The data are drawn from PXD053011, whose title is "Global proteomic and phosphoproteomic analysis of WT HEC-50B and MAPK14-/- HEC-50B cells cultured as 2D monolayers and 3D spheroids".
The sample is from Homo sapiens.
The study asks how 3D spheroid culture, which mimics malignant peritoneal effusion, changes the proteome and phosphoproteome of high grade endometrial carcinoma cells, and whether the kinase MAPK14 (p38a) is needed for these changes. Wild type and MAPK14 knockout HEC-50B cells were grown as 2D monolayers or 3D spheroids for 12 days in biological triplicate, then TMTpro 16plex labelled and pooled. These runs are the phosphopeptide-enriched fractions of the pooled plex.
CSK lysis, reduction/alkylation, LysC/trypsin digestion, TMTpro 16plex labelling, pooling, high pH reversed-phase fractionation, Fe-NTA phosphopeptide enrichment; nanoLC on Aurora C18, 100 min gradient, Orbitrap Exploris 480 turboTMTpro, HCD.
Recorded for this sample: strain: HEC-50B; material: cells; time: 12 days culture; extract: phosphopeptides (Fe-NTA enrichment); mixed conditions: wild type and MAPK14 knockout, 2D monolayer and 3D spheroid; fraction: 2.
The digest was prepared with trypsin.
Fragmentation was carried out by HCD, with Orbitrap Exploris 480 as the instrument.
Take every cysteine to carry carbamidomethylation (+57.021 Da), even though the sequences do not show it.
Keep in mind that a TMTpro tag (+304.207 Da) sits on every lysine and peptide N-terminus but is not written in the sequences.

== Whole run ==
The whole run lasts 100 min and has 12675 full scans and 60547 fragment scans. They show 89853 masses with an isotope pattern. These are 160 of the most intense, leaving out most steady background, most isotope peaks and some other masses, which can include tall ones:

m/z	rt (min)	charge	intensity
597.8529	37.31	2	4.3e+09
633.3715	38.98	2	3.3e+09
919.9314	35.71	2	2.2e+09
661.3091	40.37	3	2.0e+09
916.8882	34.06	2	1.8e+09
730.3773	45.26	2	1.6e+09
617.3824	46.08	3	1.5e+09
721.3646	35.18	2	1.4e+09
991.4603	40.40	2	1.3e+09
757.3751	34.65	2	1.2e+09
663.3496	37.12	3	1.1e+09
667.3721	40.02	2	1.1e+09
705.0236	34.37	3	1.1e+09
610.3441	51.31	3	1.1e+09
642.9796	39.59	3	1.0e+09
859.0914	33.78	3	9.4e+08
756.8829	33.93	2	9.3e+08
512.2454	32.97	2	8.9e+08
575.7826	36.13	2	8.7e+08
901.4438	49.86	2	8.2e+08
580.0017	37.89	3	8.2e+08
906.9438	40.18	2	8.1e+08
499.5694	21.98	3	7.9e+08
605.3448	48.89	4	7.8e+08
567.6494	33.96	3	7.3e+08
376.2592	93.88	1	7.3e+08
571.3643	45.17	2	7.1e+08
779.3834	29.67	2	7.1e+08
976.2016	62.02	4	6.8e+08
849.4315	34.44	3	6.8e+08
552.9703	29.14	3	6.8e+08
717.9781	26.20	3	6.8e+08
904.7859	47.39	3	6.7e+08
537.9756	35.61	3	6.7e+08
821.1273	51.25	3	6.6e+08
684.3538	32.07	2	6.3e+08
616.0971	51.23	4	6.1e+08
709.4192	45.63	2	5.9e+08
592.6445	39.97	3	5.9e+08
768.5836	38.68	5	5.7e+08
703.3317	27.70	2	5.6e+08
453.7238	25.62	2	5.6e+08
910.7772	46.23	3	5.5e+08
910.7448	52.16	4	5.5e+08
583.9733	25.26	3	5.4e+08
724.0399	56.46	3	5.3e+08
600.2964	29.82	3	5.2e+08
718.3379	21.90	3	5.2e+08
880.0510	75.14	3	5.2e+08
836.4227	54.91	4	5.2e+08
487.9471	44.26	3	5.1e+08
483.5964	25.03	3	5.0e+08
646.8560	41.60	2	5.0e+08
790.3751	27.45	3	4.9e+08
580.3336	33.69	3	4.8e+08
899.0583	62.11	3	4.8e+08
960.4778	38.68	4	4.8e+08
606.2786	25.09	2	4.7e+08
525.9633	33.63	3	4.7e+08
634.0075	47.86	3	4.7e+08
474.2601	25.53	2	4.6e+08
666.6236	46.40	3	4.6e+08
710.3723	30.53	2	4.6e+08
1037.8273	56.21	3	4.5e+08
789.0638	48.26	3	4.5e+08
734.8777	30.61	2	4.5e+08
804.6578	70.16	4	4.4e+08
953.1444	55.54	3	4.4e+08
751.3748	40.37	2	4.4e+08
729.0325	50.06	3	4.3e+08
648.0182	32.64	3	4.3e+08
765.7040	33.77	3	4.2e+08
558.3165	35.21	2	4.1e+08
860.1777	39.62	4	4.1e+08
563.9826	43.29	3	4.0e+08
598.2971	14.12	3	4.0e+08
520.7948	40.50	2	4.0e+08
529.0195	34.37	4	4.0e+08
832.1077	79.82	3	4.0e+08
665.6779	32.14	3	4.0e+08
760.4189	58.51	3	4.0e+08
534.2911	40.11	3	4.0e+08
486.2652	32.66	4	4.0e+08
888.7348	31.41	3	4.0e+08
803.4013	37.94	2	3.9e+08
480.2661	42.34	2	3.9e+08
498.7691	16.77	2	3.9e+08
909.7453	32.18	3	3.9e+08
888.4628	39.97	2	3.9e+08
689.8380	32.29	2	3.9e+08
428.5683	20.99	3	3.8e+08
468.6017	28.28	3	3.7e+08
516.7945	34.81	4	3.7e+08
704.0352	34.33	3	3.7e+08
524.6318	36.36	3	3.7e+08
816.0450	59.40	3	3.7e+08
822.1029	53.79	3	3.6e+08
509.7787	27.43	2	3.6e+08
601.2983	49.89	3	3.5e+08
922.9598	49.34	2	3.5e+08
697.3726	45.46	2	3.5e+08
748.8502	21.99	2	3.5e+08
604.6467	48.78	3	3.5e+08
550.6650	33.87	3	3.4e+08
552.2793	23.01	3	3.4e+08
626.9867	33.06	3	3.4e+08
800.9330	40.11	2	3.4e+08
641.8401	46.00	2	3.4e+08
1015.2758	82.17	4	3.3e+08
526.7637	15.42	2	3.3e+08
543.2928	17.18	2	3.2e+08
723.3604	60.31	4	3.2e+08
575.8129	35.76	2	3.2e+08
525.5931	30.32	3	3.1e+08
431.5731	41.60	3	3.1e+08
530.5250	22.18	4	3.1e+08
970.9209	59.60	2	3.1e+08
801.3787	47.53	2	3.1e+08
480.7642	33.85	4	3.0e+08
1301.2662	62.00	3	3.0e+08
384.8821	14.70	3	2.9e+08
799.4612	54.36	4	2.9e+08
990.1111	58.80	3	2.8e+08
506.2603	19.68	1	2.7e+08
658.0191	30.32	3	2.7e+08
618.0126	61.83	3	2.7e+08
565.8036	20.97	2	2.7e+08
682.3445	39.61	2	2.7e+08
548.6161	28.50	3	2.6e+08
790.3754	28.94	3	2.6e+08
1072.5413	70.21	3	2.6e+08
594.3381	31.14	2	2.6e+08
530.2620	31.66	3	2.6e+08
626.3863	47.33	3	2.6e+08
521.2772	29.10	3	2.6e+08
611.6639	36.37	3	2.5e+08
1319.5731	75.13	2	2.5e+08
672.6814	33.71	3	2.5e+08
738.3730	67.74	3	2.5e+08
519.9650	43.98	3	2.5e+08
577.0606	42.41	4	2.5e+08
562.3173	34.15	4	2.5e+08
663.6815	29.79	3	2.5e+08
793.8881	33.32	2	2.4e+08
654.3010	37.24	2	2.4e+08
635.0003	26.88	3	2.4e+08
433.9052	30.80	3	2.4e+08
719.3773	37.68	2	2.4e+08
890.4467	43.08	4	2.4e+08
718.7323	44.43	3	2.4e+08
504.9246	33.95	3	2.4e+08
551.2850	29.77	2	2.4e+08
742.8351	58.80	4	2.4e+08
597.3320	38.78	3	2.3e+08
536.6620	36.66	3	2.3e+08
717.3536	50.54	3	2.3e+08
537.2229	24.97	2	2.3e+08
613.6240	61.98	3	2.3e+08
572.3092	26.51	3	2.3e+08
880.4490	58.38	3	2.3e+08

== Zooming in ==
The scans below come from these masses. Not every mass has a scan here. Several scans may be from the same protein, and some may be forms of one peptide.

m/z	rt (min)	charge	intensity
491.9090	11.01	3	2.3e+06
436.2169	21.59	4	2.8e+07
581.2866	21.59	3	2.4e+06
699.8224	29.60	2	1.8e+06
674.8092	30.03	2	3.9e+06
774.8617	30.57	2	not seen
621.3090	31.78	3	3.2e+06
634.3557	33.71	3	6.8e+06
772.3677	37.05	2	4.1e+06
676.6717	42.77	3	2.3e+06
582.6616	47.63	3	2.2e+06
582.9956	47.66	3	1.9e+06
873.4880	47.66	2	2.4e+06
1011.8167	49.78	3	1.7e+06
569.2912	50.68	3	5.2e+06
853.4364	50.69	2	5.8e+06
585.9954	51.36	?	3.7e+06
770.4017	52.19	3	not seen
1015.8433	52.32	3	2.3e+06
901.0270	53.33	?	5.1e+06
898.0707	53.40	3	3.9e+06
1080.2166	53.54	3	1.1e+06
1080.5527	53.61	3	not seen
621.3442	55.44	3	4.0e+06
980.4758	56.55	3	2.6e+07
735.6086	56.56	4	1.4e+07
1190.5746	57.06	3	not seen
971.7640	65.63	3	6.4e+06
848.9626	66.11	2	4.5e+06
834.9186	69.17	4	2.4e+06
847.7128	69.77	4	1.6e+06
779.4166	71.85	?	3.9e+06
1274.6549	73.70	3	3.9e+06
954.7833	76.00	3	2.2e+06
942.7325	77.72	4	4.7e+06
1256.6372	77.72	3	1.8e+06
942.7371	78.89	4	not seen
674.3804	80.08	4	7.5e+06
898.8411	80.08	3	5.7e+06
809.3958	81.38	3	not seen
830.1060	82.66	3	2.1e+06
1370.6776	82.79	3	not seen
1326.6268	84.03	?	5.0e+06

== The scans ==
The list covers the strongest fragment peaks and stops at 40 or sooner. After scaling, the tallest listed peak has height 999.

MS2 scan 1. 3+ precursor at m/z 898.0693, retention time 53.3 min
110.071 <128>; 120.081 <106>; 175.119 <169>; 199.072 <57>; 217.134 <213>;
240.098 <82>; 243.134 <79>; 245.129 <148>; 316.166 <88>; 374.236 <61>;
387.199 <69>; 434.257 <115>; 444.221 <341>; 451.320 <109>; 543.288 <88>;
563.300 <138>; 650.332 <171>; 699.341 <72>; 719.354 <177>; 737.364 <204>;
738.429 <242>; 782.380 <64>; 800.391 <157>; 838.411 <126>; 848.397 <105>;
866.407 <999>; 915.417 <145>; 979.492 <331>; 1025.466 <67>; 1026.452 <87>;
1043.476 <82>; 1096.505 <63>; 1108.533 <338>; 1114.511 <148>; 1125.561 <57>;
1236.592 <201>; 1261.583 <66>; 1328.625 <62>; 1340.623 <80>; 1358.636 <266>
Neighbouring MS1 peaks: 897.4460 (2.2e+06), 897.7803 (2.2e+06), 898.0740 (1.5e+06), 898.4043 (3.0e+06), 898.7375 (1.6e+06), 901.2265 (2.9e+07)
Best candidate: EESSELEQPFAQDTS(ph)SVGPDR, probability 0.55; else EESSELEQPFAQDTSS(ph)VGPDR, probability 0.40
What each peak is for the leading candidate:
imm(F): 120.081
y1: 175.119
int. PF-28: 217.134
int. EL: 243.134
int. PF: 245.129
int. PFA: 316.166
y3: 387.199
b1: 434.257
y4: 444.221
y5: 543.288
b2: 563.300
b3: 650.332
y7-98: 699.341
b4-18: 719.354
b4: 737.364
y8-98: 800.391
a5: 838.411
b5-18: 848.397
b5: 866.407
y9-98: 915.417
b6: 979.492
y10-98: 1043.476
b7: 1108.533
y11-98: 1114.511
b8: 1236.592
y12-98: 1261.583
y13-98: 1358.636

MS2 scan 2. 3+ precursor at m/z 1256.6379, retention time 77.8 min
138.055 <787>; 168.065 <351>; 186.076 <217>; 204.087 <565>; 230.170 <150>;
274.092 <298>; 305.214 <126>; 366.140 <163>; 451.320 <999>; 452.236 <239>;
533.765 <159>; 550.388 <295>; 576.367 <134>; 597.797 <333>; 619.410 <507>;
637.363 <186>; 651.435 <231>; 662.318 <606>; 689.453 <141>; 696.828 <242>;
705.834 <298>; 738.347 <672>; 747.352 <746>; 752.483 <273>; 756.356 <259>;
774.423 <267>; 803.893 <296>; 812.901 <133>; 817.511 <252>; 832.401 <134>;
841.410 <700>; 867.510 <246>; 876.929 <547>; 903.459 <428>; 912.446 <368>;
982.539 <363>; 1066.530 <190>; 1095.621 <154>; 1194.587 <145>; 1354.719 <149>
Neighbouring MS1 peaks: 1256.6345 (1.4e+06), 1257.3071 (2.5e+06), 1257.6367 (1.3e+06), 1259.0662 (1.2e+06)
Best candidate: GQFHEYQESTIGAAFLTQTVCLDDTTVK, probability 0.99
What each peak is:
tag ion: 305.214
y1: 451.320
b5^2: 452.236
b6^2: 533.765
y2: 550.388
b7^2: 597.797
b3: 637.363
y3: 651.435
b8^2: 662.318
b9-18^2: 696.828
b9^2: 705.834
b10-18^2: 747.352
y4: 752.483
b10^2: 756.356
b4: 774.423
b11-18^2: 803.893
b11^2: 812.901
b12-18^2: 832.401
b12^2: 841.410
y5: 867.510
b13^2: 876.929
b5: 903.459
b14^2: 912.446
y6: 982.539
b6: 1066.530
y7: 1095.621
b7: 1194.587
y9: 1354.719

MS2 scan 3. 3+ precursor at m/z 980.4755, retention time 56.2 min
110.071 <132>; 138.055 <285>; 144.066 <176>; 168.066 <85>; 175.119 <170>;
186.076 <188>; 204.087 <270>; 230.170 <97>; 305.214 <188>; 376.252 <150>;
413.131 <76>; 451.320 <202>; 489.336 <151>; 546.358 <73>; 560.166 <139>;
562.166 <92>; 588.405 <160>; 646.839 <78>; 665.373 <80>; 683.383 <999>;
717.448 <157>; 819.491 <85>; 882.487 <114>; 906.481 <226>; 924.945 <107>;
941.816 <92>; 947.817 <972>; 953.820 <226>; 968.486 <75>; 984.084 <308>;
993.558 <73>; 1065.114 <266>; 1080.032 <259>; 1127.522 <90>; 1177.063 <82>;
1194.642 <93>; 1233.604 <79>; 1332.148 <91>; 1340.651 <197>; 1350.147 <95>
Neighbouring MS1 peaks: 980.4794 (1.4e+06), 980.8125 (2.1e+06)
Best candidate: ALVEFESNPEETREPGS(ph)PPSVQR, probability 0.99
What each peak is:
y1: 175.119
tag ion: 305.214
b1: 376.252
b2: 489.336
b3: 588.405
y12-98^2: 646.839
y6-18: 665.373
y6: 683.383
b4: 717.448
y9-98: 906.481
y17-98^2: 924.945
p-98^3: 947.817
b14^2: 968.486
b6: 993.558
b17-98^2: 1080.032
y20-98^2: 1127.522
b8: 1194.642
y22-98^2: 1233.604

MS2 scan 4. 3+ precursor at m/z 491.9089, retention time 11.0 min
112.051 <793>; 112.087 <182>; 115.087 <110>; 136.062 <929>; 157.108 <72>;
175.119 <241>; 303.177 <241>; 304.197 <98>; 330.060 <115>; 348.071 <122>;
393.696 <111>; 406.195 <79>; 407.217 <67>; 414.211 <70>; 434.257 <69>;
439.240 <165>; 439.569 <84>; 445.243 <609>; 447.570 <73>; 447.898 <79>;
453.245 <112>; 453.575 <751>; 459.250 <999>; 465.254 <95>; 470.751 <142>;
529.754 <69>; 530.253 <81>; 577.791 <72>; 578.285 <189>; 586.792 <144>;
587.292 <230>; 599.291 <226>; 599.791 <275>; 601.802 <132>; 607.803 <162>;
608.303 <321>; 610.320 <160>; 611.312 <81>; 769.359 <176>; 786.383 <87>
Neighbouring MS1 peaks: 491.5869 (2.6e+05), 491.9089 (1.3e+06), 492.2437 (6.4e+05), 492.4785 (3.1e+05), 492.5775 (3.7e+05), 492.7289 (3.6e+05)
Best candidate: ERS(ph)EREQR, probability 0.99
What each peak is:
imm(R-17): 112.087
y1-18: 157.108
y1: 175.119
y2: 303.177
y6-98^2: 393.696
y3-18: 414.211
b1: 434.257
p-98^3: 459.250
y6-98: 786.383

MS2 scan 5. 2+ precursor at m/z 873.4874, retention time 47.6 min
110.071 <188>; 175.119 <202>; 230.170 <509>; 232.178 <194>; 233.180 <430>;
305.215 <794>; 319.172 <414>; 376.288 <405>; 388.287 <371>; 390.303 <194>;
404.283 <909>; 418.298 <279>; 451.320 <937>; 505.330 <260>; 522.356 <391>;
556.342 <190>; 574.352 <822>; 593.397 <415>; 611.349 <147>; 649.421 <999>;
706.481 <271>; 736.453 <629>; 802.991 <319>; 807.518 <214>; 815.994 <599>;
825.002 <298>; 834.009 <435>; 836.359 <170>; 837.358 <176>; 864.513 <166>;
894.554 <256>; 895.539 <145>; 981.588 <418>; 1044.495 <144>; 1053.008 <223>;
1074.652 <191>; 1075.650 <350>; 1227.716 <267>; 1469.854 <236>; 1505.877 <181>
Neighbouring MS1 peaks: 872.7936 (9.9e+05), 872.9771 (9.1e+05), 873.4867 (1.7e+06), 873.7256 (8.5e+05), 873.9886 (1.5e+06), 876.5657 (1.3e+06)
Best candidate: VTS(ph)PLQSPTK, probability 0.99
What each peak is:
tag ion: 305.215
a1: 376.288
b1: 404.283
y1: 451.320
b2: 505.330
b3-98: 574.352
y3: 649.421
y4: 736.453
y5: 864.513
y7: 1074.652

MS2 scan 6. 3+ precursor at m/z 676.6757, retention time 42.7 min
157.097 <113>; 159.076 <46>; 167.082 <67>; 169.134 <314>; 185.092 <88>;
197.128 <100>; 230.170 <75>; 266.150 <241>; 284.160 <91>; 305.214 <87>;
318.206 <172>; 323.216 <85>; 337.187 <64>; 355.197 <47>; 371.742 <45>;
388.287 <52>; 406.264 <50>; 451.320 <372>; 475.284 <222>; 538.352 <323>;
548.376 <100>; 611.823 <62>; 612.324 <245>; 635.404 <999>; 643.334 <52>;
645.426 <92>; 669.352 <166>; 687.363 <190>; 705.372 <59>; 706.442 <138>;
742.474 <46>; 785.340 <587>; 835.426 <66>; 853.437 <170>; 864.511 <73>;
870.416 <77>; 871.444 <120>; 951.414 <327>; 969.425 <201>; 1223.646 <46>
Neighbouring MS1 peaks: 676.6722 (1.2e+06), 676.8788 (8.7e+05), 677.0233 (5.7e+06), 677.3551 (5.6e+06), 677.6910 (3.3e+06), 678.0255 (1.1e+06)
Best candidate: SSS(ph)PEAMDPPPPK, probability 0.70; else SS(ph)SPEAMDPPPPK, probability 0.15
What each peak is for the leading candidate:
tag ion: 305.214
y3^2: 323.216
y4^2: 371.742
y1: 451.320
y2: 548.376
y3: 645.426
y4: 742.474

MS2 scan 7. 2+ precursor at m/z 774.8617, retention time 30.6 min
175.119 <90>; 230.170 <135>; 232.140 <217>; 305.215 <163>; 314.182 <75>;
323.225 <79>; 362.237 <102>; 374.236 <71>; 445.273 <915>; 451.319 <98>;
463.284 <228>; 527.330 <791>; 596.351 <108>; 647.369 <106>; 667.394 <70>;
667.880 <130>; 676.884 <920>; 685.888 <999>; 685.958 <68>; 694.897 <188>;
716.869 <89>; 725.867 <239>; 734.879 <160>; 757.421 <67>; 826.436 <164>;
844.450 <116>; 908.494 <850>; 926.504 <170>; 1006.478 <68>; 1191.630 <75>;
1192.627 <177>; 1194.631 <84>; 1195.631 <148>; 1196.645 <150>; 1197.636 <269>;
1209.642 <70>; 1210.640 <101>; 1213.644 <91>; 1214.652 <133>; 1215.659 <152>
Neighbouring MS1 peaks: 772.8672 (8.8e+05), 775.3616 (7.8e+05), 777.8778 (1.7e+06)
Best candidate: GT(ph)PSQS(ph)PVVGR, probability 0.95
What each peak is:
y1: 175.119
y2: 232.140
tag ion: 305.215
y3-17: 314.182
b1: 362.237
b2-98: 445.273
y5: 527.330
y6-98: 596.351
p-98^2: 725.867
b5-98: 757.421
y9-98: 908.494
y9: 1006.478

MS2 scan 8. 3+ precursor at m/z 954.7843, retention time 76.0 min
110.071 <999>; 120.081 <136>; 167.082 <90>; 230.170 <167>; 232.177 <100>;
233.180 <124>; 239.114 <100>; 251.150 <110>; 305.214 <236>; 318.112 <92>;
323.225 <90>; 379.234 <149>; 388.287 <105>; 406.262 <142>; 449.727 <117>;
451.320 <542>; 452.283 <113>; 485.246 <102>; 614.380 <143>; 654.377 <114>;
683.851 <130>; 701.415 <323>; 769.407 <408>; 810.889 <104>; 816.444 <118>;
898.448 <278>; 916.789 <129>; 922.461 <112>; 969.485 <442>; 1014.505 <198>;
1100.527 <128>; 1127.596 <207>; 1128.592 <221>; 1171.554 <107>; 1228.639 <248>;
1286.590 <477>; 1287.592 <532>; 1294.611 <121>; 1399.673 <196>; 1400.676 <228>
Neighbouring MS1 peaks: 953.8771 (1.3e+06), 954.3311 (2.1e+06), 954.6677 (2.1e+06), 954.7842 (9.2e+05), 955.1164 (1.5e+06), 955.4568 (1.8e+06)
Best candidate: TTFDEAMADLHTLS(ph)EDSYK, probability 0.99
What each peak is:
imm(H): 110.071
imm(F): 120.081
int. HT: 239.114
int. LH: 251.150
tag ion: 305.214
int. MAD: 318.112
b1: 406.262
y1: 451.320
y2: 614.380
b3: 654.377
y3: 701.415
b4: 769.407
y4: 816.444
b5: 898.448
b6: 969.485
y6-98: 1014.505
b7: 1100.527
y7-98: 1127.596
y7-98 iso1: 1128.592
b8: 1171.554
y8-98: 1228.639
b9: 1286.590
b9 iso1: 1287.592
b10: 1399.673
b10 iso1: 1400.676

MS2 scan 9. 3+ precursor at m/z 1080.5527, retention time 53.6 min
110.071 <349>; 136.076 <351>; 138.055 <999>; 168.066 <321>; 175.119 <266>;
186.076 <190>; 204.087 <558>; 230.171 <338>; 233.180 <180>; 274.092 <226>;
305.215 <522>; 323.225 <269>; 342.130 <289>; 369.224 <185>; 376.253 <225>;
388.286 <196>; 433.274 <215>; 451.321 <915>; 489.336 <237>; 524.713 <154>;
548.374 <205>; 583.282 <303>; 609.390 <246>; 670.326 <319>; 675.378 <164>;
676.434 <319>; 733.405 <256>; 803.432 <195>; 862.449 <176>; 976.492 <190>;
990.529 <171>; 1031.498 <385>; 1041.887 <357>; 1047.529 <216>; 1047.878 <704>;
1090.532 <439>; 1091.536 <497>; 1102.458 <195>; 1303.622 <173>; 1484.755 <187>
Best candidate: AIEDEGGNPDEIEITS(ph)EGNKK as its M+2 isotope, probability 0.65; else AIEDEGGNPDEIEIT(ph)SEGNKK as its M+2 isotope, probability 0.25
What each peak is for the leading candidate:
tag ion: 305.215
b1: 376.253
y1: 451.321
b2: 489.336
b4: 733.405
b5: 862.449
b7: 976.492
b8: 1090.532
b8 iso1: 1091.536

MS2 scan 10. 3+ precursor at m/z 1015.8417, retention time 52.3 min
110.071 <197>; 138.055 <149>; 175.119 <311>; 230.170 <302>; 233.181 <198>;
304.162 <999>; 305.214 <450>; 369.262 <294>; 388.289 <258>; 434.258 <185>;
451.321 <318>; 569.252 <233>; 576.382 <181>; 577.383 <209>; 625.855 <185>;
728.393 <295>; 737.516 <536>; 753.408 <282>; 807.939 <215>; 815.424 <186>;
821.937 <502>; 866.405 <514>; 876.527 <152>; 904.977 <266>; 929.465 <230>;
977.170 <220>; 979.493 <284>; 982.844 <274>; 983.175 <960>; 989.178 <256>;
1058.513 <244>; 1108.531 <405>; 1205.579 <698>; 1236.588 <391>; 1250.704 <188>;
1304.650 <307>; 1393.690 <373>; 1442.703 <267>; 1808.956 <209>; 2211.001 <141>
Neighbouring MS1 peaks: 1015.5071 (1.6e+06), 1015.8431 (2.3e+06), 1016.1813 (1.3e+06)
Best candidate: EESSELEQPFAQDTSSVGPDRK as its M+1 isotope, probability 0.75; else EESSELEQ(deam)PFAQDTSSVGPDRK, probability 0.15
What each peak is for the leading candidate:
tag ion: 305.214
b1: 434.258
y1: 451.321
y9^2: 625.855
b5: 866.405
y5: 876.527
y14^2: 904.977
b6: 979.493
b7: 1108.531
b8: 1236.588
y9: 1250.704
y14: 1808.956

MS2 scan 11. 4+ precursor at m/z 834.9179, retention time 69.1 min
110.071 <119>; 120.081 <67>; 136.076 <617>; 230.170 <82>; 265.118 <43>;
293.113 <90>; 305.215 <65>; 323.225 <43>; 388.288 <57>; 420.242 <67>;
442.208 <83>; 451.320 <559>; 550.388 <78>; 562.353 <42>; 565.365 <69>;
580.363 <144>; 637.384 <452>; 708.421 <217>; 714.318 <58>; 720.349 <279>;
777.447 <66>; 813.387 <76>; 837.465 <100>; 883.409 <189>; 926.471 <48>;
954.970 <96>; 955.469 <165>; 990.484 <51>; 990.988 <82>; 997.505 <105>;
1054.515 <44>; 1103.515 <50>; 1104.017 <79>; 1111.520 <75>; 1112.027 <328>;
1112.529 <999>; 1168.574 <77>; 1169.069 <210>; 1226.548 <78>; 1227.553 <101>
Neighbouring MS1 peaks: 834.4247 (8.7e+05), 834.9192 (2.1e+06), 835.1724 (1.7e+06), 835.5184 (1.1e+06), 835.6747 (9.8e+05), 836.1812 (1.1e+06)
Best candidate: DEGNYLDDALVRQDAQDLYEAGEK as its M+1 isotope, probability 0.90
What each peak is:
imm(Y): 136.076
int. YE-28: 265.118
int. YE: 293.113
tag ion: 305.215
b1: 420.242
y1: 451.320
y2-18: 562.353
y2: 580.363
y3: 637.384
y4: 708.421
b4: 720.349
y5: 837.465
b5: 883.409
b14^2: 954.970
b14^2 iso1: 955.469
b15^2: 990.484
b15^2 iso1: 990.988
b16^2: 1054.515
b17-17^2: 1103.515
b17-17^2 iso1: 1104.017
b7: 1111.520
b17^2: 1112.027
b17^2 iso1: 1112.529
b18^2: 1168.574
b18^2 iso1: 1169.069
b8: 1226.548
b8 iso1: 1227.553

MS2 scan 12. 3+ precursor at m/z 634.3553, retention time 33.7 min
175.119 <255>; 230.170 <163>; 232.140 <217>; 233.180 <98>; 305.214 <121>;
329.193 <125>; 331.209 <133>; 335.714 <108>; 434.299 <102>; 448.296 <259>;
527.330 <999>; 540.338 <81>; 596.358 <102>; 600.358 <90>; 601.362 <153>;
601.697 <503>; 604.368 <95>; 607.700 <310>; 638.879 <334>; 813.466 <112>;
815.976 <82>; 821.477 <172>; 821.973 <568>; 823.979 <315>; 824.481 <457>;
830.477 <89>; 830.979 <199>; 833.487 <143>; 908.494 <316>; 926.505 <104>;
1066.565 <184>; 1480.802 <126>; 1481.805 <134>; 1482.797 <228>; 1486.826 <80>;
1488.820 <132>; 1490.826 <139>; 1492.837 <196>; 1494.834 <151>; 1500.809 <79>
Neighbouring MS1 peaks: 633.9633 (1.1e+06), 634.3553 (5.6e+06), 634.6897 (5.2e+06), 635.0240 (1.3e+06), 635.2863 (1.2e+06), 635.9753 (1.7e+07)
Against scan 7, this peptide measures about 352.34 Da heavier. Recurring here: scan 7's y1, y2 and y5.
Best candidate: KGTPSQS(ph)PVVGR, probability 0.99
What each peak is:
y1: 175.119
y2: 232.140
tag ion: 305.214
y3: 331.209
b3^2: 448.296
y5: 527.330
b5^2: 540.338
p-98^3: 601.697
b6^2: 604.368
b7-98^2: 638.879
y9-98: 908.494
y11-98: 1066.565

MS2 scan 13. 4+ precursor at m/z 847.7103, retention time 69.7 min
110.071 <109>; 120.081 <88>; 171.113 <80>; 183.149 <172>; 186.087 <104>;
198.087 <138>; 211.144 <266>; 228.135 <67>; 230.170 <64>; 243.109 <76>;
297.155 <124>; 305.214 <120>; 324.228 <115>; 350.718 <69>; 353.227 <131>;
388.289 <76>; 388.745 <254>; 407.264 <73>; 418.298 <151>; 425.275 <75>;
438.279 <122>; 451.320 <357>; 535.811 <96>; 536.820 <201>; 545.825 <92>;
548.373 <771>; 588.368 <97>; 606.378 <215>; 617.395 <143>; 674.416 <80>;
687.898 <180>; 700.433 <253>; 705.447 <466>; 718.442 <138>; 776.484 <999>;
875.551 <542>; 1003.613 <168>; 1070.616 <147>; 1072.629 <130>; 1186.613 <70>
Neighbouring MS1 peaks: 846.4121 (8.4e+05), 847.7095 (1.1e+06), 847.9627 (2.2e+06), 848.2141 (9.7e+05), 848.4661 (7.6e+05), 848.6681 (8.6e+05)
Best candidate: ISTVAVQSVNAGAPLITSTSPTTATS(ph)PK, probability 0.90
What each peak is:
int. VA: 171.113
int. PL-28: 183.149
int. NA: 186.087
int. PL: 211.144
int. VQ: 228.135
int. NAG: 243.109
int. AGAP: 297.155
tag ion: 305.214
int. PLI: 324.228
b1: 418.298
int. PLIT: 425.275
y1: 451.320
y2: 548.373
b3-18: 588.368
b3: 606.378
y3-98: 617.395
b4: 705.447
y4-98: 718.442
b5: 776.484
b6: 875.551
b7: 1003.613
b8-18: 1072.629
y8: 1186.613

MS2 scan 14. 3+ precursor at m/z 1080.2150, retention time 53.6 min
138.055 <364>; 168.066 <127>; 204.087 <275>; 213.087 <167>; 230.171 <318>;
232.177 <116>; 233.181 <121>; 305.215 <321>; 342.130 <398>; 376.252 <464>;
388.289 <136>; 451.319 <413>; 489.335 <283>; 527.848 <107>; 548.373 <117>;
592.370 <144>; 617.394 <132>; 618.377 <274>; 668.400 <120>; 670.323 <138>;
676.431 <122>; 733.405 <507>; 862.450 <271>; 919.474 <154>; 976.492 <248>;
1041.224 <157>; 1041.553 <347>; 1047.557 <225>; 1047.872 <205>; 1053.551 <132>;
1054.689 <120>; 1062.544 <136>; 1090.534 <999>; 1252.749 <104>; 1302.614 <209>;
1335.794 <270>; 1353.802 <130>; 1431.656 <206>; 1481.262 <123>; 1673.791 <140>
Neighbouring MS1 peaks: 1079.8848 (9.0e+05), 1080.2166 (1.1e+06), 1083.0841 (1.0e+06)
Best candidate: AIEDEGGNPDEIEITS(ph)EGNKK as its M+1 isotope, probability 0.95
What each peak is:
int. PD: 213.087
tag ion: 305.215
int. PDE: 342.130
b1: 376.252
y1: 451.319
b2: 489.335
y4^2: 527.848
y5^2: 592.370
b3: 618.377
b4: 733.405
b5: 862.450
b6: 919.474
b7: 976.492
y4: 1054.689
a8: 1062.544
b8: 1090.534
y6-98: 1252.749
b10: 1302.614
y7-98: 1353.802
b11: 1431.656
b13: 1673.791

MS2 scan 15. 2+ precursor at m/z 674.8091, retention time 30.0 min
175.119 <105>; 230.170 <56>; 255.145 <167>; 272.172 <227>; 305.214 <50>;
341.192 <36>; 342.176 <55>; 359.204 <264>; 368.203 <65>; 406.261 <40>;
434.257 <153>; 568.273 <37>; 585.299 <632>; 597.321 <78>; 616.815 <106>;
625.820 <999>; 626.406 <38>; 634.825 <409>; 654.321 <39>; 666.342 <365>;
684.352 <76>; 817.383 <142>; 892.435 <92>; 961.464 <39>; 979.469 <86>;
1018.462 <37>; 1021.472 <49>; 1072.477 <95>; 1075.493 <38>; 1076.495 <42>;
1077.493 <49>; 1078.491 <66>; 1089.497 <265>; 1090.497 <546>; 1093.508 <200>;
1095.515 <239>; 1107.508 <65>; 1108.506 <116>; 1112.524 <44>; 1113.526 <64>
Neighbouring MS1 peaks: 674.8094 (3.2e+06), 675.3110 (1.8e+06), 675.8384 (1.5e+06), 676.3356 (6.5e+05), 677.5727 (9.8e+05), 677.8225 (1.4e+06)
Best candidate: EYS(ph)PESPR, probability 0.99
What each peak is:
y1: 175.119
y2-17: 255.145
y2: 272.172
tag ion: 305.214
y3-18: 341.192
y3-17: 342.176
y3: 359.204
a1: 406.261
b1: 434.257
y5-17: 568.273
y5: 585.299
b2: 597.321
p-98^2: 625.820
y6-98: 654.321
b3-98: 666.342
y7-98: 817.383
b5-98: 892.435
b6-98: 979.469

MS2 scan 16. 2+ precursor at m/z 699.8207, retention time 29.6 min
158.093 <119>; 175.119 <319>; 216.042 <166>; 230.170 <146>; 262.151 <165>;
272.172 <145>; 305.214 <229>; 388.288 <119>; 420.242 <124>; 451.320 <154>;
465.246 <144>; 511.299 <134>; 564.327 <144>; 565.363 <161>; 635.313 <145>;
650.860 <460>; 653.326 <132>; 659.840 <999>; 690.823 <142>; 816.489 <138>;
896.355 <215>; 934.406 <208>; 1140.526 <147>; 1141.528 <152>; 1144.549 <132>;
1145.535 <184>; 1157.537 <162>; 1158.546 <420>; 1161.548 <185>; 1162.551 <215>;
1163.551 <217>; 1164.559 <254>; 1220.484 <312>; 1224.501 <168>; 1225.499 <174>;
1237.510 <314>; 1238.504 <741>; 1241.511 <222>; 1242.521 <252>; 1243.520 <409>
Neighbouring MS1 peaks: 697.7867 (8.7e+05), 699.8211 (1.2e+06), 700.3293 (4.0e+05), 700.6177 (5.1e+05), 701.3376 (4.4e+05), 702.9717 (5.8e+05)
Best candidate: CSTY(ph)LQSR, probability 0.98
What each peak is:
y1-17: 158.093
y1: 175.119
imm(Y(ph)): 216.042
y2: 262.151
tag ion: 305.214
b1: 465.246
b3-18: 635.313
b3: 653.326
p-18^2: 690.823
b4: 896.355
y7: 934.406

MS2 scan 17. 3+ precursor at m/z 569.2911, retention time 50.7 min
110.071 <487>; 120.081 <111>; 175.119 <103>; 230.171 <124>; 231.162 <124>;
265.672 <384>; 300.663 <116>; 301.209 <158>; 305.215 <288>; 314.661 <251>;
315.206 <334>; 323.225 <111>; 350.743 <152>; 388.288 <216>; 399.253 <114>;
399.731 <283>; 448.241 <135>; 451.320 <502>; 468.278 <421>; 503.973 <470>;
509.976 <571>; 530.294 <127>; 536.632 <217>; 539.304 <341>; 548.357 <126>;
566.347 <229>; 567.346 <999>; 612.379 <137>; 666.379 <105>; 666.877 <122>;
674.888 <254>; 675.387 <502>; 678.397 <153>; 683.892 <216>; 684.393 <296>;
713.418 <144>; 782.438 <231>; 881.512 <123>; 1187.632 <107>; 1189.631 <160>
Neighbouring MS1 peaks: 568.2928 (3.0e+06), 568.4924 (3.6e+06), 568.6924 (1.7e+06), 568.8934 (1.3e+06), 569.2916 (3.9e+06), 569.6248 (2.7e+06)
Best candidate: RS(ph)VVS(ph)FDK, probability 0.99
What each peak is:
imm(F): 120.081
b1^2: 231.162
b2-98^2: 265.672
tag ion: 305.215
b2^2: 314.661
b3-98^2: 315.206
b5-98^2: 448.241
y1: 451.320
p-98^3: 536.632
y2: 566.347
y3: 713.418
y4-98: 782.438
y5-98: 881.512

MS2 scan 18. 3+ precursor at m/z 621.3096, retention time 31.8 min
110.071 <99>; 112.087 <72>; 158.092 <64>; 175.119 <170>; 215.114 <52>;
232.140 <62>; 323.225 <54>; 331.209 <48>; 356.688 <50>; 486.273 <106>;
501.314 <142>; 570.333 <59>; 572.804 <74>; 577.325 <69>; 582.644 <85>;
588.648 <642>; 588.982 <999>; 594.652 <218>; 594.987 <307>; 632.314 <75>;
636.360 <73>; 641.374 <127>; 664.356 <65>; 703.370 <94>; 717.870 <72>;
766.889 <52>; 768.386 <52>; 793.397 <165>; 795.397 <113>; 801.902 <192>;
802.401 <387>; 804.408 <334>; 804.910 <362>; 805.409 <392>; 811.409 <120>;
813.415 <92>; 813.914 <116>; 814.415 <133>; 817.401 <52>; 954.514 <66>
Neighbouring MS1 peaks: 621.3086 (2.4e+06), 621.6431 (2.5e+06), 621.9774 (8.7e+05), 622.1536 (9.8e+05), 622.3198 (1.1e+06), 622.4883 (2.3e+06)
Best candidate: GTGGSESSRAS(ph)GLVGR, probability 0.90
What each peak is:
imm(R-17): 112.087
y1-17: 158.092
y1: 175.119
y2-17: 215.114
y2: 232.140
y3: 331.209
y10-98^2: 486.273
y5: 501.314
y6-98: 570.333
b4: 577.325
p-98^3: 588.648
p-98^3 iso1: 588.982
b11-98^2: 632.314
a5: 636.360
y7-98: 641.374
b5: 664.356
b6: 793.397

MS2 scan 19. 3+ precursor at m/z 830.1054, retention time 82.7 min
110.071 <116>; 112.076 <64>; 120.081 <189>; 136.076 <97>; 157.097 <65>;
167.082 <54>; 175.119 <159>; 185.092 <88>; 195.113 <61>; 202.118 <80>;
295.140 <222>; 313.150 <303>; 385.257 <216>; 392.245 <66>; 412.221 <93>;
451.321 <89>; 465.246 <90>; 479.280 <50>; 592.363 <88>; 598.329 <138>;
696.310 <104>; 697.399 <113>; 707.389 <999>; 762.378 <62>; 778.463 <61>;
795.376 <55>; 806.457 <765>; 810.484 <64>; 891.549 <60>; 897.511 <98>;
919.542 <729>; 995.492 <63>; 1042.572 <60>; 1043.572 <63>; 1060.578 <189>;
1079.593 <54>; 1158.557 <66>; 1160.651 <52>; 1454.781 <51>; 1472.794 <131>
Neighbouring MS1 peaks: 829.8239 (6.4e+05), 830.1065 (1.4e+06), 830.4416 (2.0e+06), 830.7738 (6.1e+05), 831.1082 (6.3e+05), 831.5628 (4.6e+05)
Best candidate: SSLDVLPSQVYSLVGSS(ph)PLR, probability 0.90; else SSLDVLPSQVYSLVGS(ph)SPLR, probability 0.10
What each peak is for the leading candidate:
imm(Y): 136.076
int. VG: 157.097
int. PS-18: 167.082
y1: 175.119
int. PS: 185.092
int. PSQ-18: 295.140
int. PSQ: 313.150
y3: 385.257
b1: 392.245
int. PSQV: 412.221
b2: 479.280
b3: 592.363
y6-98: 598.329
y6: 696.310
y7-98: 697.399
b4: 707.389
a5: 778.463
y7: 795.376
b5: 806.457
y8-98: 810.484
a6: 891.549
y9-98: 897.511
b6: 919.542
y9: 995.492
y10-98: 1060.578
y10: 1158.557

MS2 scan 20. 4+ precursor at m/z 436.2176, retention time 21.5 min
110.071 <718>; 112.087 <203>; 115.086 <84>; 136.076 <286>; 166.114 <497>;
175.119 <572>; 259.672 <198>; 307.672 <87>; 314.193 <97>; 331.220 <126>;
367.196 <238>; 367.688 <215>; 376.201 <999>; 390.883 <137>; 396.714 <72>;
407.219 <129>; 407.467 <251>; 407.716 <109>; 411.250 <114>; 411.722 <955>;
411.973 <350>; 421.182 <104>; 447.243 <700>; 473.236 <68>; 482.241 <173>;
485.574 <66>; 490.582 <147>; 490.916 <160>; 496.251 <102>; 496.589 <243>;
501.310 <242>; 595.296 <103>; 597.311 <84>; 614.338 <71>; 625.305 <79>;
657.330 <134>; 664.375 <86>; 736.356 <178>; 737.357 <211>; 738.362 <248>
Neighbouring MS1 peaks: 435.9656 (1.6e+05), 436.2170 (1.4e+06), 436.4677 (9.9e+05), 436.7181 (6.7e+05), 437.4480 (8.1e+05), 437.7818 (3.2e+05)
Best candidate: GRYPDHS(ph)VDRR, probability 0.99
What each peak is:
imm(H): 110.071
imm(R-17): 112.087
imm(Y): 136.076
y2^2: 166.114
y1: 175.119
b2^2: 259.672
y5-98^2: 307.672
y2-17: 314.193
y2: 331.220
y6-98^2: 376.201
p-98^4: 411.722
p-98^4 iso1: 411.973
b5^2: 447.243
y8-98^2: 482.241
b2-17: 501.310
y5-98: 614.338
b9-98^2: 657.330
b3-17: 664.375

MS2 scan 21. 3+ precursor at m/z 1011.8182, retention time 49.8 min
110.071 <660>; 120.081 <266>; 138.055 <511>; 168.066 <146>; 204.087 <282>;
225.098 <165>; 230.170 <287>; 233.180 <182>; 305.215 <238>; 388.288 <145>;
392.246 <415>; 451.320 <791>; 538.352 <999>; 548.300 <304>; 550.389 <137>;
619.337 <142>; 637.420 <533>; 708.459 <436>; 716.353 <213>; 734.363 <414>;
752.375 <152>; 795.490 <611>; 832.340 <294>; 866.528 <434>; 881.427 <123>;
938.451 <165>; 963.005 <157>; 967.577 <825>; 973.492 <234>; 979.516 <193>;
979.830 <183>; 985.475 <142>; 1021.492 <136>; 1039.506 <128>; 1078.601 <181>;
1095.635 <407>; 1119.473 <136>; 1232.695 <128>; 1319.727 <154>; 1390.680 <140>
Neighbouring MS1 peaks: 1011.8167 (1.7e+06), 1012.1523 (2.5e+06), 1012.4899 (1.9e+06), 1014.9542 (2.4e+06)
Best candidate: SSS(ph)ADFGTFNTSQSHQTASAVSK, probability 0.65; else SS(ph)SADFGTFNTSQSHQTASAVSK, probability 0.25
What each peak is for the leading candidate:
imm(H): 110.071
imm(F): 120.081
int. SH: 225.098
tag ion: 305.215
b1: 392.246
y1: 451.320
y2: 538.352
b3-98: 548.300
b4-98: 619.337
y3: 637.420
y4: 708.459
b5-98: 734.363
y5: 795.490
b5: 832.340
y6: 866.528
b6-98: 881.427
b7-98: 938.451
y7: 967.577
b8-98: 1039.506
y8-17: 1078.601
y8: 1095.635
b8-18: 1119.473
y9: 1232.695
y10: 1319.727

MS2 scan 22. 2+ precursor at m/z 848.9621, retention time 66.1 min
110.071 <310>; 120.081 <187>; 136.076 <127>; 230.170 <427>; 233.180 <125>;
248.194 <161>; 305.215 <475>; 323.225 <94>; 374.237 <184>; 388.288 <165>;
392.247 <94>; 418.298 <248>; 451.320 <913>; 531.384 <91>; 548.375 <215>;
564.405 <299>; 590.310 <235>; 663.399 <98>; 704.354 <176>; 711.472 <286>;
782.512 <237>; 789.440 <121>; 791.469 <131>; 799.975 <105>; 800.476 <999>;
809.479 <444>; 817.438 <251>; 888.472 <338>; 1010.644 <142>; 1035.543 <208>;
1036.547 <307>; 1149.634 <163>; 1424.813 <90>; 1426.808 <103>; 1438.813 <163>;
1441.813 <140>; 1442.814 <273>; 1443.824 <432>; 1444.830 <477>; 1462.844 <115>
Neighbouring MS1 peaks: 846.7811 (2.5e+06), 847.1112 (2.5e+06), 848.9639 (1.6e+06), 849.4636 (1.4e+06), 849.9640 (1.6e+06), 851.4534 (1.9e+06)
Best candidate: ST(ph)DNLAFLK, probability 0.80; else S(ph)TDNLAFLK, probability 0.15
What each peak is for the leading candidate:
imm(F): 120.081
tag ion: 305.215
b1: 392.247
y1: 451.320
y2: 564.405
b3-98: 590.310
b4-98: 704.354
y3: 711.472
y4: 782.512
p-98^2: 799.975
b5-98: 817.438
b6-98: 888.472
b7-98: 1035.543

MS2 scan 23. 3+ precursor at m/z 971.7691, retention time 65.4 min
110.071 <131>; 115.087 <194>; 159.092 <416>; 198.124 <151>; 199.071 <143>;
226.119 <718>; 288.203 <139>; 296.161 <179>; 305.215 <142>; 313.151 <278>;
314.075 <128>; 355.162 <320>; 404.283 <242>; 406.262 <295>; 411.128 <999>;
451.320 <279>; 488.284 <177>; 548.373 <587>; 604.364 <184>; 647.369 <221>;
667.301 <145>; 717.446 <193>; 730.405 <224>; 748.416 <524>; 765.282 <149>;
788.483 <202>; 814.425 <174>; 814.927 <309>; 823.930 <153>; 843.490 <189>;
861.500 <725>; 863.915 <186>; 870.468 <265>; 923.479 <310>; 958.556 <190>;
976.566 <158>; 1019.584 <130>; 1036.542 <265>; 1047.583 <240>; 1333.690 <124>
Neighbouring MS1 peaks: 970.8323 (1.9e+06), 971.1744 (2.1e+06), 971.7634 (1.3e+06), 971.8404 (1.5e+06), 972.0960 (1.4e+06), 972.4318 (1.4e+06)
Best candidate: DNLTLWTADNAGEEGGEAPQEPQS(ph), probability 0.90
What each peak is:
imm(W): 159.092
tag ion: 305.215
y3-98: 313.151
y2: 314.075
int. PQE: 355.162
y3: 411.128
b3: 647.369
y6-98: 667.301
b4-18: 730.405
b4: 748.416
y6: 765.282
b5-18: 843.490
b5: 861.500
a6: 1019.584
b6: 1047.583

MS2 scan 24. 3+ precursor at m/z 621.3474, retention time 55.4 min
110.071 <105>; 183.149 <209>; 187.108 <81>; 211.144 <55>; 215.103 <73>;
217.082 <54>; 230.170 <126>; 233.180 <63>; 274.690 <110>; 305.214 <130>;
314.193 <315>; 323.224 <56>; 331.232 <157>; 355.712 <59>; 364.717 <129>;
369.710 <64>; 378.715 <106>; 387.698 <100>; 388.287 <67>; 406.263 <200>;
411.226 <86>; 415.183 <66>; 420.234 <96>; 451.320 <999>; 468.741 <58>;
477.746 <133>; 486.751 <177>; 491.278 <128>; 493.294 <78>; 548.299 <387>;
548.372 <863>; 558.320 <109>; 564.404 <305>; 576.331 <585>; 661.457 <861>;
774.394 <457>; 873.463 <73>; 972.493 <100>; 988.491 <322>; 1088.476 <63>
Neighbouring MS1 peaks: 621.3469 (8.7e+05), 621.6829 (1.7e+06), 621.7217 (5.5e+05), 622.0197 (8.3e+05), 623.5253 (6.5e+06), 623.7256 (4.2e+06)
Best candidate: TST(ph)PTTDLPIK, probability 0.85
What each peak is:
tag ion: 305.214
y3^2: 331.232
b1: 406.263
int. PTTD: 415.183
y1: 451.320
b2: 493.294
y2: 564.404
b3-98: 576.331
y3: 661.457
b7: 1088.476

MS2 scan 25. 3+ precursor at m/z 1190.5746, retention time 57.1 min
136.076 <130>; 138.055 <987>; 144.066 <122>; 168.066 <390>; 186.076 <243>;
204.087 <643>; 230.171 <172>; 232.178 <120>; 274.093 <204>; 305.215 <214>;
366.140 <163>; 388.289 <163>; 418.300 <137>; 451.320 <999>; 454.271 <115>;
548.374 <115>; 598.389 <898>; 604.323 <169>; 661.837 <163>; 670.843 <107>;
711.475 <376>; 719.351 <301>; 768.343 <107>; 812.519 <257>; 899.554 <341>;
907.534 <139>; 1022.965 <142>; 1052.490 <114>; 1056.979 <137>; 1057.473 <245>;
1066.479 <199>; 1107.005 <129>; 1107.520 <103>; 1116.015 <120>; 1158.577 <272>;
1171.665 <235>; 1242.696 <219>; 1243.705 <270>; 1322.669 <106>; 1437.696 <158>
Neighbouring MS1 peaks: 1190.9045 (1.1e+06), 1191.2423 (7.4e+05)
Best candidate: LTRYS(ph)QGDDDGSSSSGGSSVAGSQSTLFK, probability 0.70; else LT(ph)RYSQGDDDGSSSSGGSSVAGSQSTLFK, probability 0.20
What each peak is for the leading candidate:
imm(Y): 136.076
tag ion: 305.215
b1: 418.300
y1: 451.320
b5-98^2: 454.271
y2: 598.389
b8-98^2: 604.323
b9-98^2: 661.837
y3: 711.475
b10-98^2: 719.351
b10^2: 768.343
y4: 812.519
y5: 899.554
b5-98: 907.534
y8: 1171.665
y9: 1242.696
y9 iso1: 1243.705
b9-98: 1322.669
b10-98: 1437.696

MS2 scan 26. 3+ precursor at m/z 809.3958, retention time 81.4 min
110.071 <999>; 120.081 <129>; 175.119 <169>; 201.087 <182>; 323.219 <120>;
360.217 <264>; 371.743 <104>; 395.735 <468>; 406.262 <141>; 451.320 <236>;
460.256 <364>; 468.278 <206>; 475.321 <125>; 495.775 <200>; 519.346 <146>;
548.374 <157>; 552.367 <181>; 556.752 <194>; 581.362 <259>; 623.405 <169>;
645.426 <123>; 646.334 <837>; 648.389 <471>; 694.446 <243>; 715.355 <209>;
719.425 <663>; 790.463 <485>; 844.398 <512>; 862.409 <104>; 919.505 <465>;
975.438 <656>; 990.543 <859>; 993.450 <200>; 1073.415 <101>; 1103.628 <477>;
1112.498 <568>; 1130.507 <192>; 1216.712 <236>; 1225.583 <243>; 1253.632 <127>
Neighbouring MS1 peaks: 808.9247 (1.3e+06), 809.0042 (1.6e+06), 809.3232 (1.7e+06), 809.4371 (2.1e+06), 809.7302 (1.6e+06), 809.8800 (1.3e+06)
Best candidate: TIEAAEALLHMES(ph)PTCLR, probability 0.99
What each peak is:
imm(H): 110.071
y1: 175.119
int. EA: 201.087
b1: 406.262
b2: 519.346
y9-98^2: 556.752
y5: 646.334
b3: 648.389
y6-98: 715.355
b4: 719.425
b5: 790.463
y7-98: 844.398
b6: 919.505
y8-98: 975.438
b7: 990.543
y8: 1073.415
b8: 1103.628
y9-98: 1112.498
b9: 1216.712
y10-98: 1225.583

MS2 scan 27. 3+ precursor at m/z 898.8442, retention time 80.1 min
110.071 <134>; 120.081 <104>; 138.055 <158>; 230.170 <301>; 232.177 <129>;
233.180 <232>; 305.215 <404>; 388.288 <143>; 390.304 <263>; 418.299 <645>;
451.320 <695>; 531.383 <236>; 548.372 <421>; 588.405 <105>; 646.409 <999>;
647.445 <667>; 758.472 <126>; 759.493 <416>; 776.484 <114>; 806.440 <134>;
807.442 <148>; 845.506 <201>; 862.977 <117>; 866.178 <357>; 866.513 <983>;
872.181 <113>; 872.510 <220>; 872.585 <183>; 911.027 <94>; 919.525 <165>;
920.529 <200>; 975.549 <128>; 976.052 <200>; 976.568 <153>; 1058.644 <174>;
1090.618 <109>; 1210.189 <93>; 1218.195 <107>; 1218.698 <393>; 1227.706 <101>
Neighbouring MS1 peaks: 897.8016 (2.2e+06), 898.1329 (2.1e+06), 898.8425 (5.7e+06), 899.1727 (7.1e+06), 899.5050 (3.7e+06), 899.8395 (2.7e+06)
Best candidate: ILDILGETCKS(ph)EPVK, probability 0.85
What each peak is:
tag ion: 305.215
a1: 390.304
b1: 418.299
y1: 451.320
b2: 531.383
b3: 646.409
y3: 647.445
y4-18: 758.472
b4: 759.493
y4: 776.484
y5-98: 845.506
y10-98^2: 862.977
p-98^3: 866.178
p-98^3 iso1: 866.513
b5: 872.585
b11-98^2: 911.027
y11-98^2: 919.525
b12-98^2: 975.549
b12-98^2 iso1: 976.052
b7: 1058.644

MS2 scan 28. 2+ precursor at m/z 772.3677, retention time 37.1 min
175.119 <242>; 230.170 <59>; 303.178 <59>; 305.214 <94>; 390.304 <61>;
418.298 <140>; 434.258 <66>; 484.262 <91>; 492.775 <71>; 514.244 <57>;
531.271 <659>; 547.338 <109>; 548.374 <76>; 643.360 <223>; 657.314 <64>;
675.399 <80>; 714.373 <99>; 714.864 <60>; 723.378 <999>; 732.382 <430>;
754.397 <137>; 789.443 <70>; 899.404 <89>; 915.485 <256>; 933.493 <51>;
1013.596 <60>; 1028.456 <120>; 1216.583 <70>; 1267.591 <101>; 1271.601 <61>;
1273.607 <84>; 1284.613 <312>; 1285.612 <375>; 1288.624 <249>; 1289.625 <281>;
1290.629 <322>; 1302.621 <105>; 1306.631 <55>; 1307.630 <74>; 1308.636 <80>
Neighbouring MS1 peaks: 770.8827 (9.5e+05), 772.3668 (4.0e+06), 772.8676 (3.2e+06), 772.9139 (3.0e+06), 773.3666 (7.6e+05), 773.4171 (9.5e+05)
Best candidate: LEQNGS(ph)PMGAR, probability 0.99
What each peak is:
y1: 175.119
y3: 303.178
tag ion: 305.214
a1: 390.304
b1: 418.298
y5-17: 514.244
y5: 531.271
b2: 547.338
y7-98: 657.314
b3: 675.399
p-98^2: 723.378
b4: 789.443
b6-98: 915.485
y10-98: 1028.456

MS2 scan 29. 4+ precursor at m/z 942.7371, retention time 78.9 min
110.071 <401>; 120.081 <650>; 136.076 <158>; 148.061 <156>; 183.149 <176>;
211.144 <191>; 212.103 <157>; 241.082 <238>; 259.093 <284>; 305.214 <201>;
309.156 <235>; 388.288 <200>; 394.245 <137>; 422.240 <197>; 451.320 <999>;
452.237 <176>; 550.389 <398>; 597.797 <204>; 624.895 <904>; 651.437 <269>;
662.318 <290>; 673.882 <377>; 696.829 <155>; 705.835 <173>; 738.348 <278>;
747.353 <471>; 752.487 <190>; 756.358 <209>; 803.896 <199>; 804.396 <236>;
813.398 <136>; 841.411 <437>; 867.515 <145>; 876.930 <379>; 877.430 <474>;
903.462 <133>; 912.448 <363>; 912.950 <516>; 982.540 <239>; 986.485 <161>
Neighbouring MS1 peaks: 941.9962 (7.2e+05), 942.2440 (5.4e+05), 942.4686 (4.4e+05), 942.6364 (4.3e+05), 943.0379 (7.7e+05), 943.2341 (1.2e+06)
The same neutral mass as scan 2, at another charge. Recurring here: scan 2's b13^2, b14^2, y1, y2, y3, y4, y5 and y6.
Best candidate: GQFHEYQESTIGAAFLTQTVCLDDTTVK, probability 0.99
What each peak is:
imm(H): 110.071
imm(F): 120.081
imm(Y): 136.076
tag ion: 305.214
y1: 451.320
b5^2: 452.237
y2: 550.389
b7^2: 597.797
y3: 651.437
b8^2: 662.318
b9-18^2: 696.829
b9^2: 705.835
b10-18^2: 747.353
y4: 752.487
b10^2: 756.358
b11-18^2: 803.896
b11-18^2 iso1: 804.396
b12^2: 841.411
y5: 867.515
b13^2: 876.930
b13^2 iso1: 877.430
b5: 903.462
b14^2: 912.448
b14^2 iso1: 912.950
y6: 982.540

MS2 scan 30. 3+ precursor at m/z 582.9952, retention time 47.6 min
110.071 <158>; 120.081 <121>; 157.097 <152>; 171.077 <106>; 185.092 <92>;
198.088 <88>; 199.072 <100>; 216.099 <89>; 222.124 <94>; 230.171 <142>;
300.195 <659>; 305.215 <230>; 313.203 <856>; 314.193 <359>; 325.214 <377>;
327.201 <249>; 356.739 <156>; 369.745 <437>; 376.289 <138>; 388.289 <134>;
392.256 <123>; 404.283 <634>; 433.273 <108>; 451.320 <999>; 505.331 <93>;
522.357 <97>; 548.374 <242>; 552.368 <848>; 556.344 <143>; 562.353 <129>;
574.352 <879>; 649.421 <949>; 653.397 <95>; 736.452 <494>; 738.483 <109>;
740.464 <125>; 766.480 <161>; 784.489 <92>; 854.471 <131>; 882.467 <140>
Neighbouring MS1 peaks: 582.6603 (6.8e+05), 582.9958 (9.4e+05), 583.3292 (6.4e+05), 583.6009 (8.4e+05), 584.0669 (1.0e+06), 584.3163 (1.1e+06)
Best candidate: VTS(ph)PLQSPTK as its M+1 isotope, probability 0.95
What each peak is:
int. SP-28: 157.097
int. SP: 185.092
int. QS-18: 198.088
int. QS: 216.099
tag ion: 305.215
y3^2: 325.214
a1: 376.289
b1: 404.283
y1: 451.320
b2: 505.331
y2: 552.368
b3-98: 574.352
y3: 649.421
y4: 736.452
b5-98: 784.489
a5: 854.471
b5: 882.467

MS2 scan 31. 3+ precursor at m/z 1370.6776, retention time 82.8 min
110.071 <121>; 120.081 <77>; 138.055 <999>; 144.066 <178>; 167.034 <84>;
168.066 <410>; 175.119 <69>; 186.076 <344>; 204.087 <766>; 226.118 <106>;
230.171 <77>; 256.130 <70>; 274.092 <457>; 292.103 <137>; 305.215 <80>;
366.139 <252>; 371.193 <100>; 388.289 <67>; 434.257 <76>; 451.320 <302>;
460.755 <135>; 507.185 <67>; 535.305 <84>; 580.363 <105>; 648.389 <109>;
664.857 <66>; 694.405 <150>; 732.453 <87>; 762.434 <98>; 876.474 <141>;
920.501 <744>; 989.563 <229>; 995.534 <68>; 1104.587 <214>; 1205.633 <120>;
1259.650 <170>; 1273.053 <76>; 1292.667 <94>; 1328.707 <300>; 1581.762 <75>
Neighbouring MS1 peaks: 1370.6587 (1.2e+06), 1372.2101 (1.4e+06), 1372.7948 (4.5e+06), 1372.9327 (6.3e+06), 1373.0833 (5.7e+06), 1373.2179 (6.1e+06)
Best candidate: ETINNLDTSSSDFTILQEIEEPS(ph)LEPENEK, probability 0.90
What each peak is:
imm(F): 120.081
tag ion: 305.215
int. LQE: 371.193
b1: 434.257
y1: 451.320
y5^2: 460.755
int. EPS(ph)L: 507.185
b2: 535.305
y2: 580.363
b3: 648.389
y9-98^2: 664.857
y3: 694.405
b4: 762.434
b5: 876.474
y5: 920.501
b6: 989.563
b7: 1104.587
b8: 1205.633
b9: 1292.667
y9-98: 1328.707
b12: 1581.762

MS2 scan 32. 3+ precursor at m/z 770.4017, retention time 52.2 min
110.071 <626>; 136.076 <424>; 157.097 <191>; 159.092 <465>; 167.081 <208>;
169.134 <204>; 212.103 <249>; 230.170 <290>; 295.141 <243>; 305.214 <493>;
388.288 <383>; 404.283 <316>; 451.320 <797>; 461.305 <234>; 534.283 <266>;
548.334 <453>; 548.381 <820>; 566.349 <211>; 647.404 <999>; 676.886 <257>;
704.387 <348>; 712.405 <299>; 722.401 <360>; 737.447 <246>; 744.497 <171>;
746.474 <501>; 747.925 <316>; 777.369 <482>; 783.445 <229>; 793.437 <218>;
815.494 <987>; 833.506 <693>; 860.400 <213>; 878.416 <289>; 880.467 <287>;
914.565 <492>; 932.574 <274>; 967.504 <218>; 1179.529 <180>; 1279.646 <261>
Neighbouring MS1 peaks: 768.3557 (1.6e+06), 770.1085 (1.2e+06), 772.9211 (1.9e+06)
Best candidate: VGSVVSVPSQSSASS(ph)DK, probability 0.75; else VGSVVSVPSQSSAS(ph)SDK, probability 0.20
What each peak is for the leading candidate:
tag ion: 305.214
b1: 404.283
y1: 451.320
b2: 461.305
b3: 548.334
y2: 566.349
b4: 647.404
y4-98: 722.401
b5: 746.474
y5-98: 793.437
b6-18: 815.494
b6: 833.506
y6-98: 880.467
b7-18: 914.565
b7: 932.574
y7-98: 967.504
y10-98: 1279.646

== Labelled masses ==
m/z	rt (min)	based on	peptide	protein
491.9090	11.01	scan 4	ERS(ph)EREQR	SAFB
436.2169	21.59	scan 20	GRYPDHS(ph)VDRR	SAFB
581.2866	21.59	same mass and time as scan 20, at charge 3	GRYPDHS(ph)VDRR	SAFB
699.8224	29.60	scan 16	CSTY(ph)LQSR	HIPK1 (or a close relative)
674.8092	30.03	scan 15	EYS(ph)PESPR	CCDC86
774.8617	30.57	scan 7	GT(ph)PSQS(ph)PVVGR	AGFG1
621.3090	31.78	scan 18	GTGGSESSRAS(ph)GLVGR	SUN2
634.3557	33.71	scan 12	KGTPSQS(ph)PVVGR	AGFG1
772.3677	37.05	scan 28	LEQNGS(ph)PMGAR	SATB2
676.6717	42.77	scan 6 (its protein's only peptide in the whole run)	SSS(ph)PEAMDPPPPK (site uncertain)	ZNF580 (rests on one peptide)
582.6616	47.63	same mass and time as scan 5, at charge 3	VTS(ph)PLQSPTK	PLEKHA7
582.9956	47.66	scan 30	VTS(ph)PLQSPTK as its M+1 isotope	PLEKHA7
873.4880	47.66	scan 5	VTS(ph)PLQSPTK	PLEKHA7
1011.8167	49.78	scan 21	SSS(ph)ADFGTFNTSQSHQTASAVSK (site uncertain)	AGFG1
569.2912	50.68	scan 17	RS(ph)VVS(ph)FDK	SAFB
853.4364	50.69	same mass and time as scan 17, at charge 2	RS(ph)VVS(ph)FDK	SAFB
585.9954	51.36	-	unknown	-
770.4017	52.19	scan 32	VGSVVSVPSQSSASS(ph)DK (site uncertain)	AGFG1
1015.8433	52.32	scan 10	EESSELEQPFAQDTSSVGPDRK as its M+1 isotope (uncertain)	SAFB (or a close relative)
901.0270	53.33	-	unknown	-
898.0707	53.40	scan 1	EESSELEQPFAQDTS(ph)SVGPDR (site uncertain)	SAFB (or a close relative)
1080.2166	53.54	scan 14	AIEDEGGNPDEIEITS(ph)EGNKK as its M+1 isotope	SAFB
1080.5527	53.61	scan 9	AIEDEGGNPDEIEITS(ph)EGNKK as its M+2 isotope (site uncertain)	SAFB
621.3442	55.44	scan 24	TST(ph)PTTDLPIK	SATB2
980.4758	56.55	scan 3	ALVEFESNPEETREPGS(ph)PPSVQR	CCDC86
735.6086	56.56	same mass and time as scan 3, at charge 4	ALVEFESNPEETREPGS(ph)PPSVQR	CCDC86
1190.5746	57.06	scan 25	LTRYS(ph)QGDDDGSSSSGGSSVAGSQSTLFK (site uncertain)	SUN2
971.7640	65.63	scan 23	DNLTLWTADNAGEEGGEAPQEPQS(ph)	SFN
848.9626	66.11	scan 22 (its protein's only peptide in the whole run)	ST(ph)DNLAFLK (site uncertain)	SPATA13 (rests on one peptide)
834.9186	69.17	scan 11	DEGNYLDDALVRQDAQDLYEAGEK as its M+1 isotope	ANXA4
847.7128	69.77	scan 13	ISTVAVQSVNAGAPLITSTSPTTATS(ph)PK	ELF2
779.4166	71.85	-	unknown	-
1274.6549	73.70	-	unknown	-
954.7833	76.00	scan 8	TTFDEAMADLHTLS(ph)EDSYK	SFN
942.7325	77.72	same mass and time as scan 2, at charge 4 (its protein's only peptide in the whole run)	GQFHEYQESTIGAAFLTQTVCLDDTTVK	RAB5C (rests on one peptide)
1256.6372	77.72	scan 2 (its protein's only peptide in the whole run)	GQFHEYQESTIGAAFLTQTVCLDDTTVK	RAB5C (rests on one peptide)
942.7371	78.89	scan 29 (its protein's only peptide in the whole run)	GQFHEYQESTIGAAFLTQTVCLDDTTVK	RAB5C (rests on one peptide)
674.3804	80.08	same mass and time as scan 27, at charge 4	ILDILGETCKS(ph)EPVK	SAFB (or a close relative)
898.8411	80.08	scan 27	ILDILGETCKS(ph)EPVK	SAFB (or a close relative)
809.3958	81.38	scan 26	TIEAAEALLHMES(ph)PTCLR	ELF2
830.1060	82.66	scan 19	SSLDVLPSQVYSLVGSS(ph)PLR (site uncertain)	HIPK1
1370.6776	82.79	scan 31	ETINNLDTSSSDFTILQEIEEPS(ph)LEPENEK	SAFB
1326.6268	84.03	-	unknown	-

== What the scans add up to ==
- Scans 1, 4, 9, 10, 14, 17, 20, 27 and 31: 8 peptides of Scaffold attachment factor B1 (SAFB, Q15424). These scans cover residues 64-84, 187-253, 600-607, 625-632 and 755-765 of its 915 residues. 3 of the peptides could also come from a close relative.
- Scans 3 and 15: 2 peptides of Coiled-coil domain-containing protein 86 (CCDC86, Q9H6F5). These scans cover residues 31-53 and 108-115 of its 360 residues.
- Scans 7, 12, 21 and 32: 4 peptides of Arf-GAP domain and FG repeat-containing protein 1 (AGFG1, P52594). These scans cover residues 175-186, 291-313 and 357-373 of its 562 residues.
- Scans 8 and 23: 2 peptides of 14-3-3 protein sigma (SFN, P31947). These scans cover residues 196-214 and 225-248 of its 248 residues.
- Scans 13 and 26: 2 peptides of ETS-related transcription factor Elf-2 (ELF2, Q15723). These scans cover residues 95-112 and 405-432 of its 593 residues.
- Scans 16 and 19: 2 peptides of Homeodomain-interacting protein kinase 1 (HIPK1, Q86Z02). These scans cover residues 349-356 and 856-875 of its 1210 residues. 1 of the peptides could also come from a close relative.
- Scans 18 and 25: 2 peptides of SUN domain-containing protein 2 (SUN2, Q9UH99). These scans cover residues 8-36 and 106-121 of its 717 residues.
- Scans 24 and 28: 2 peptides of DNA-binding protein SATB2 (SATB2, Q9UPW6). These scans cover residues 34-44 and 465-475 of its 733 residues.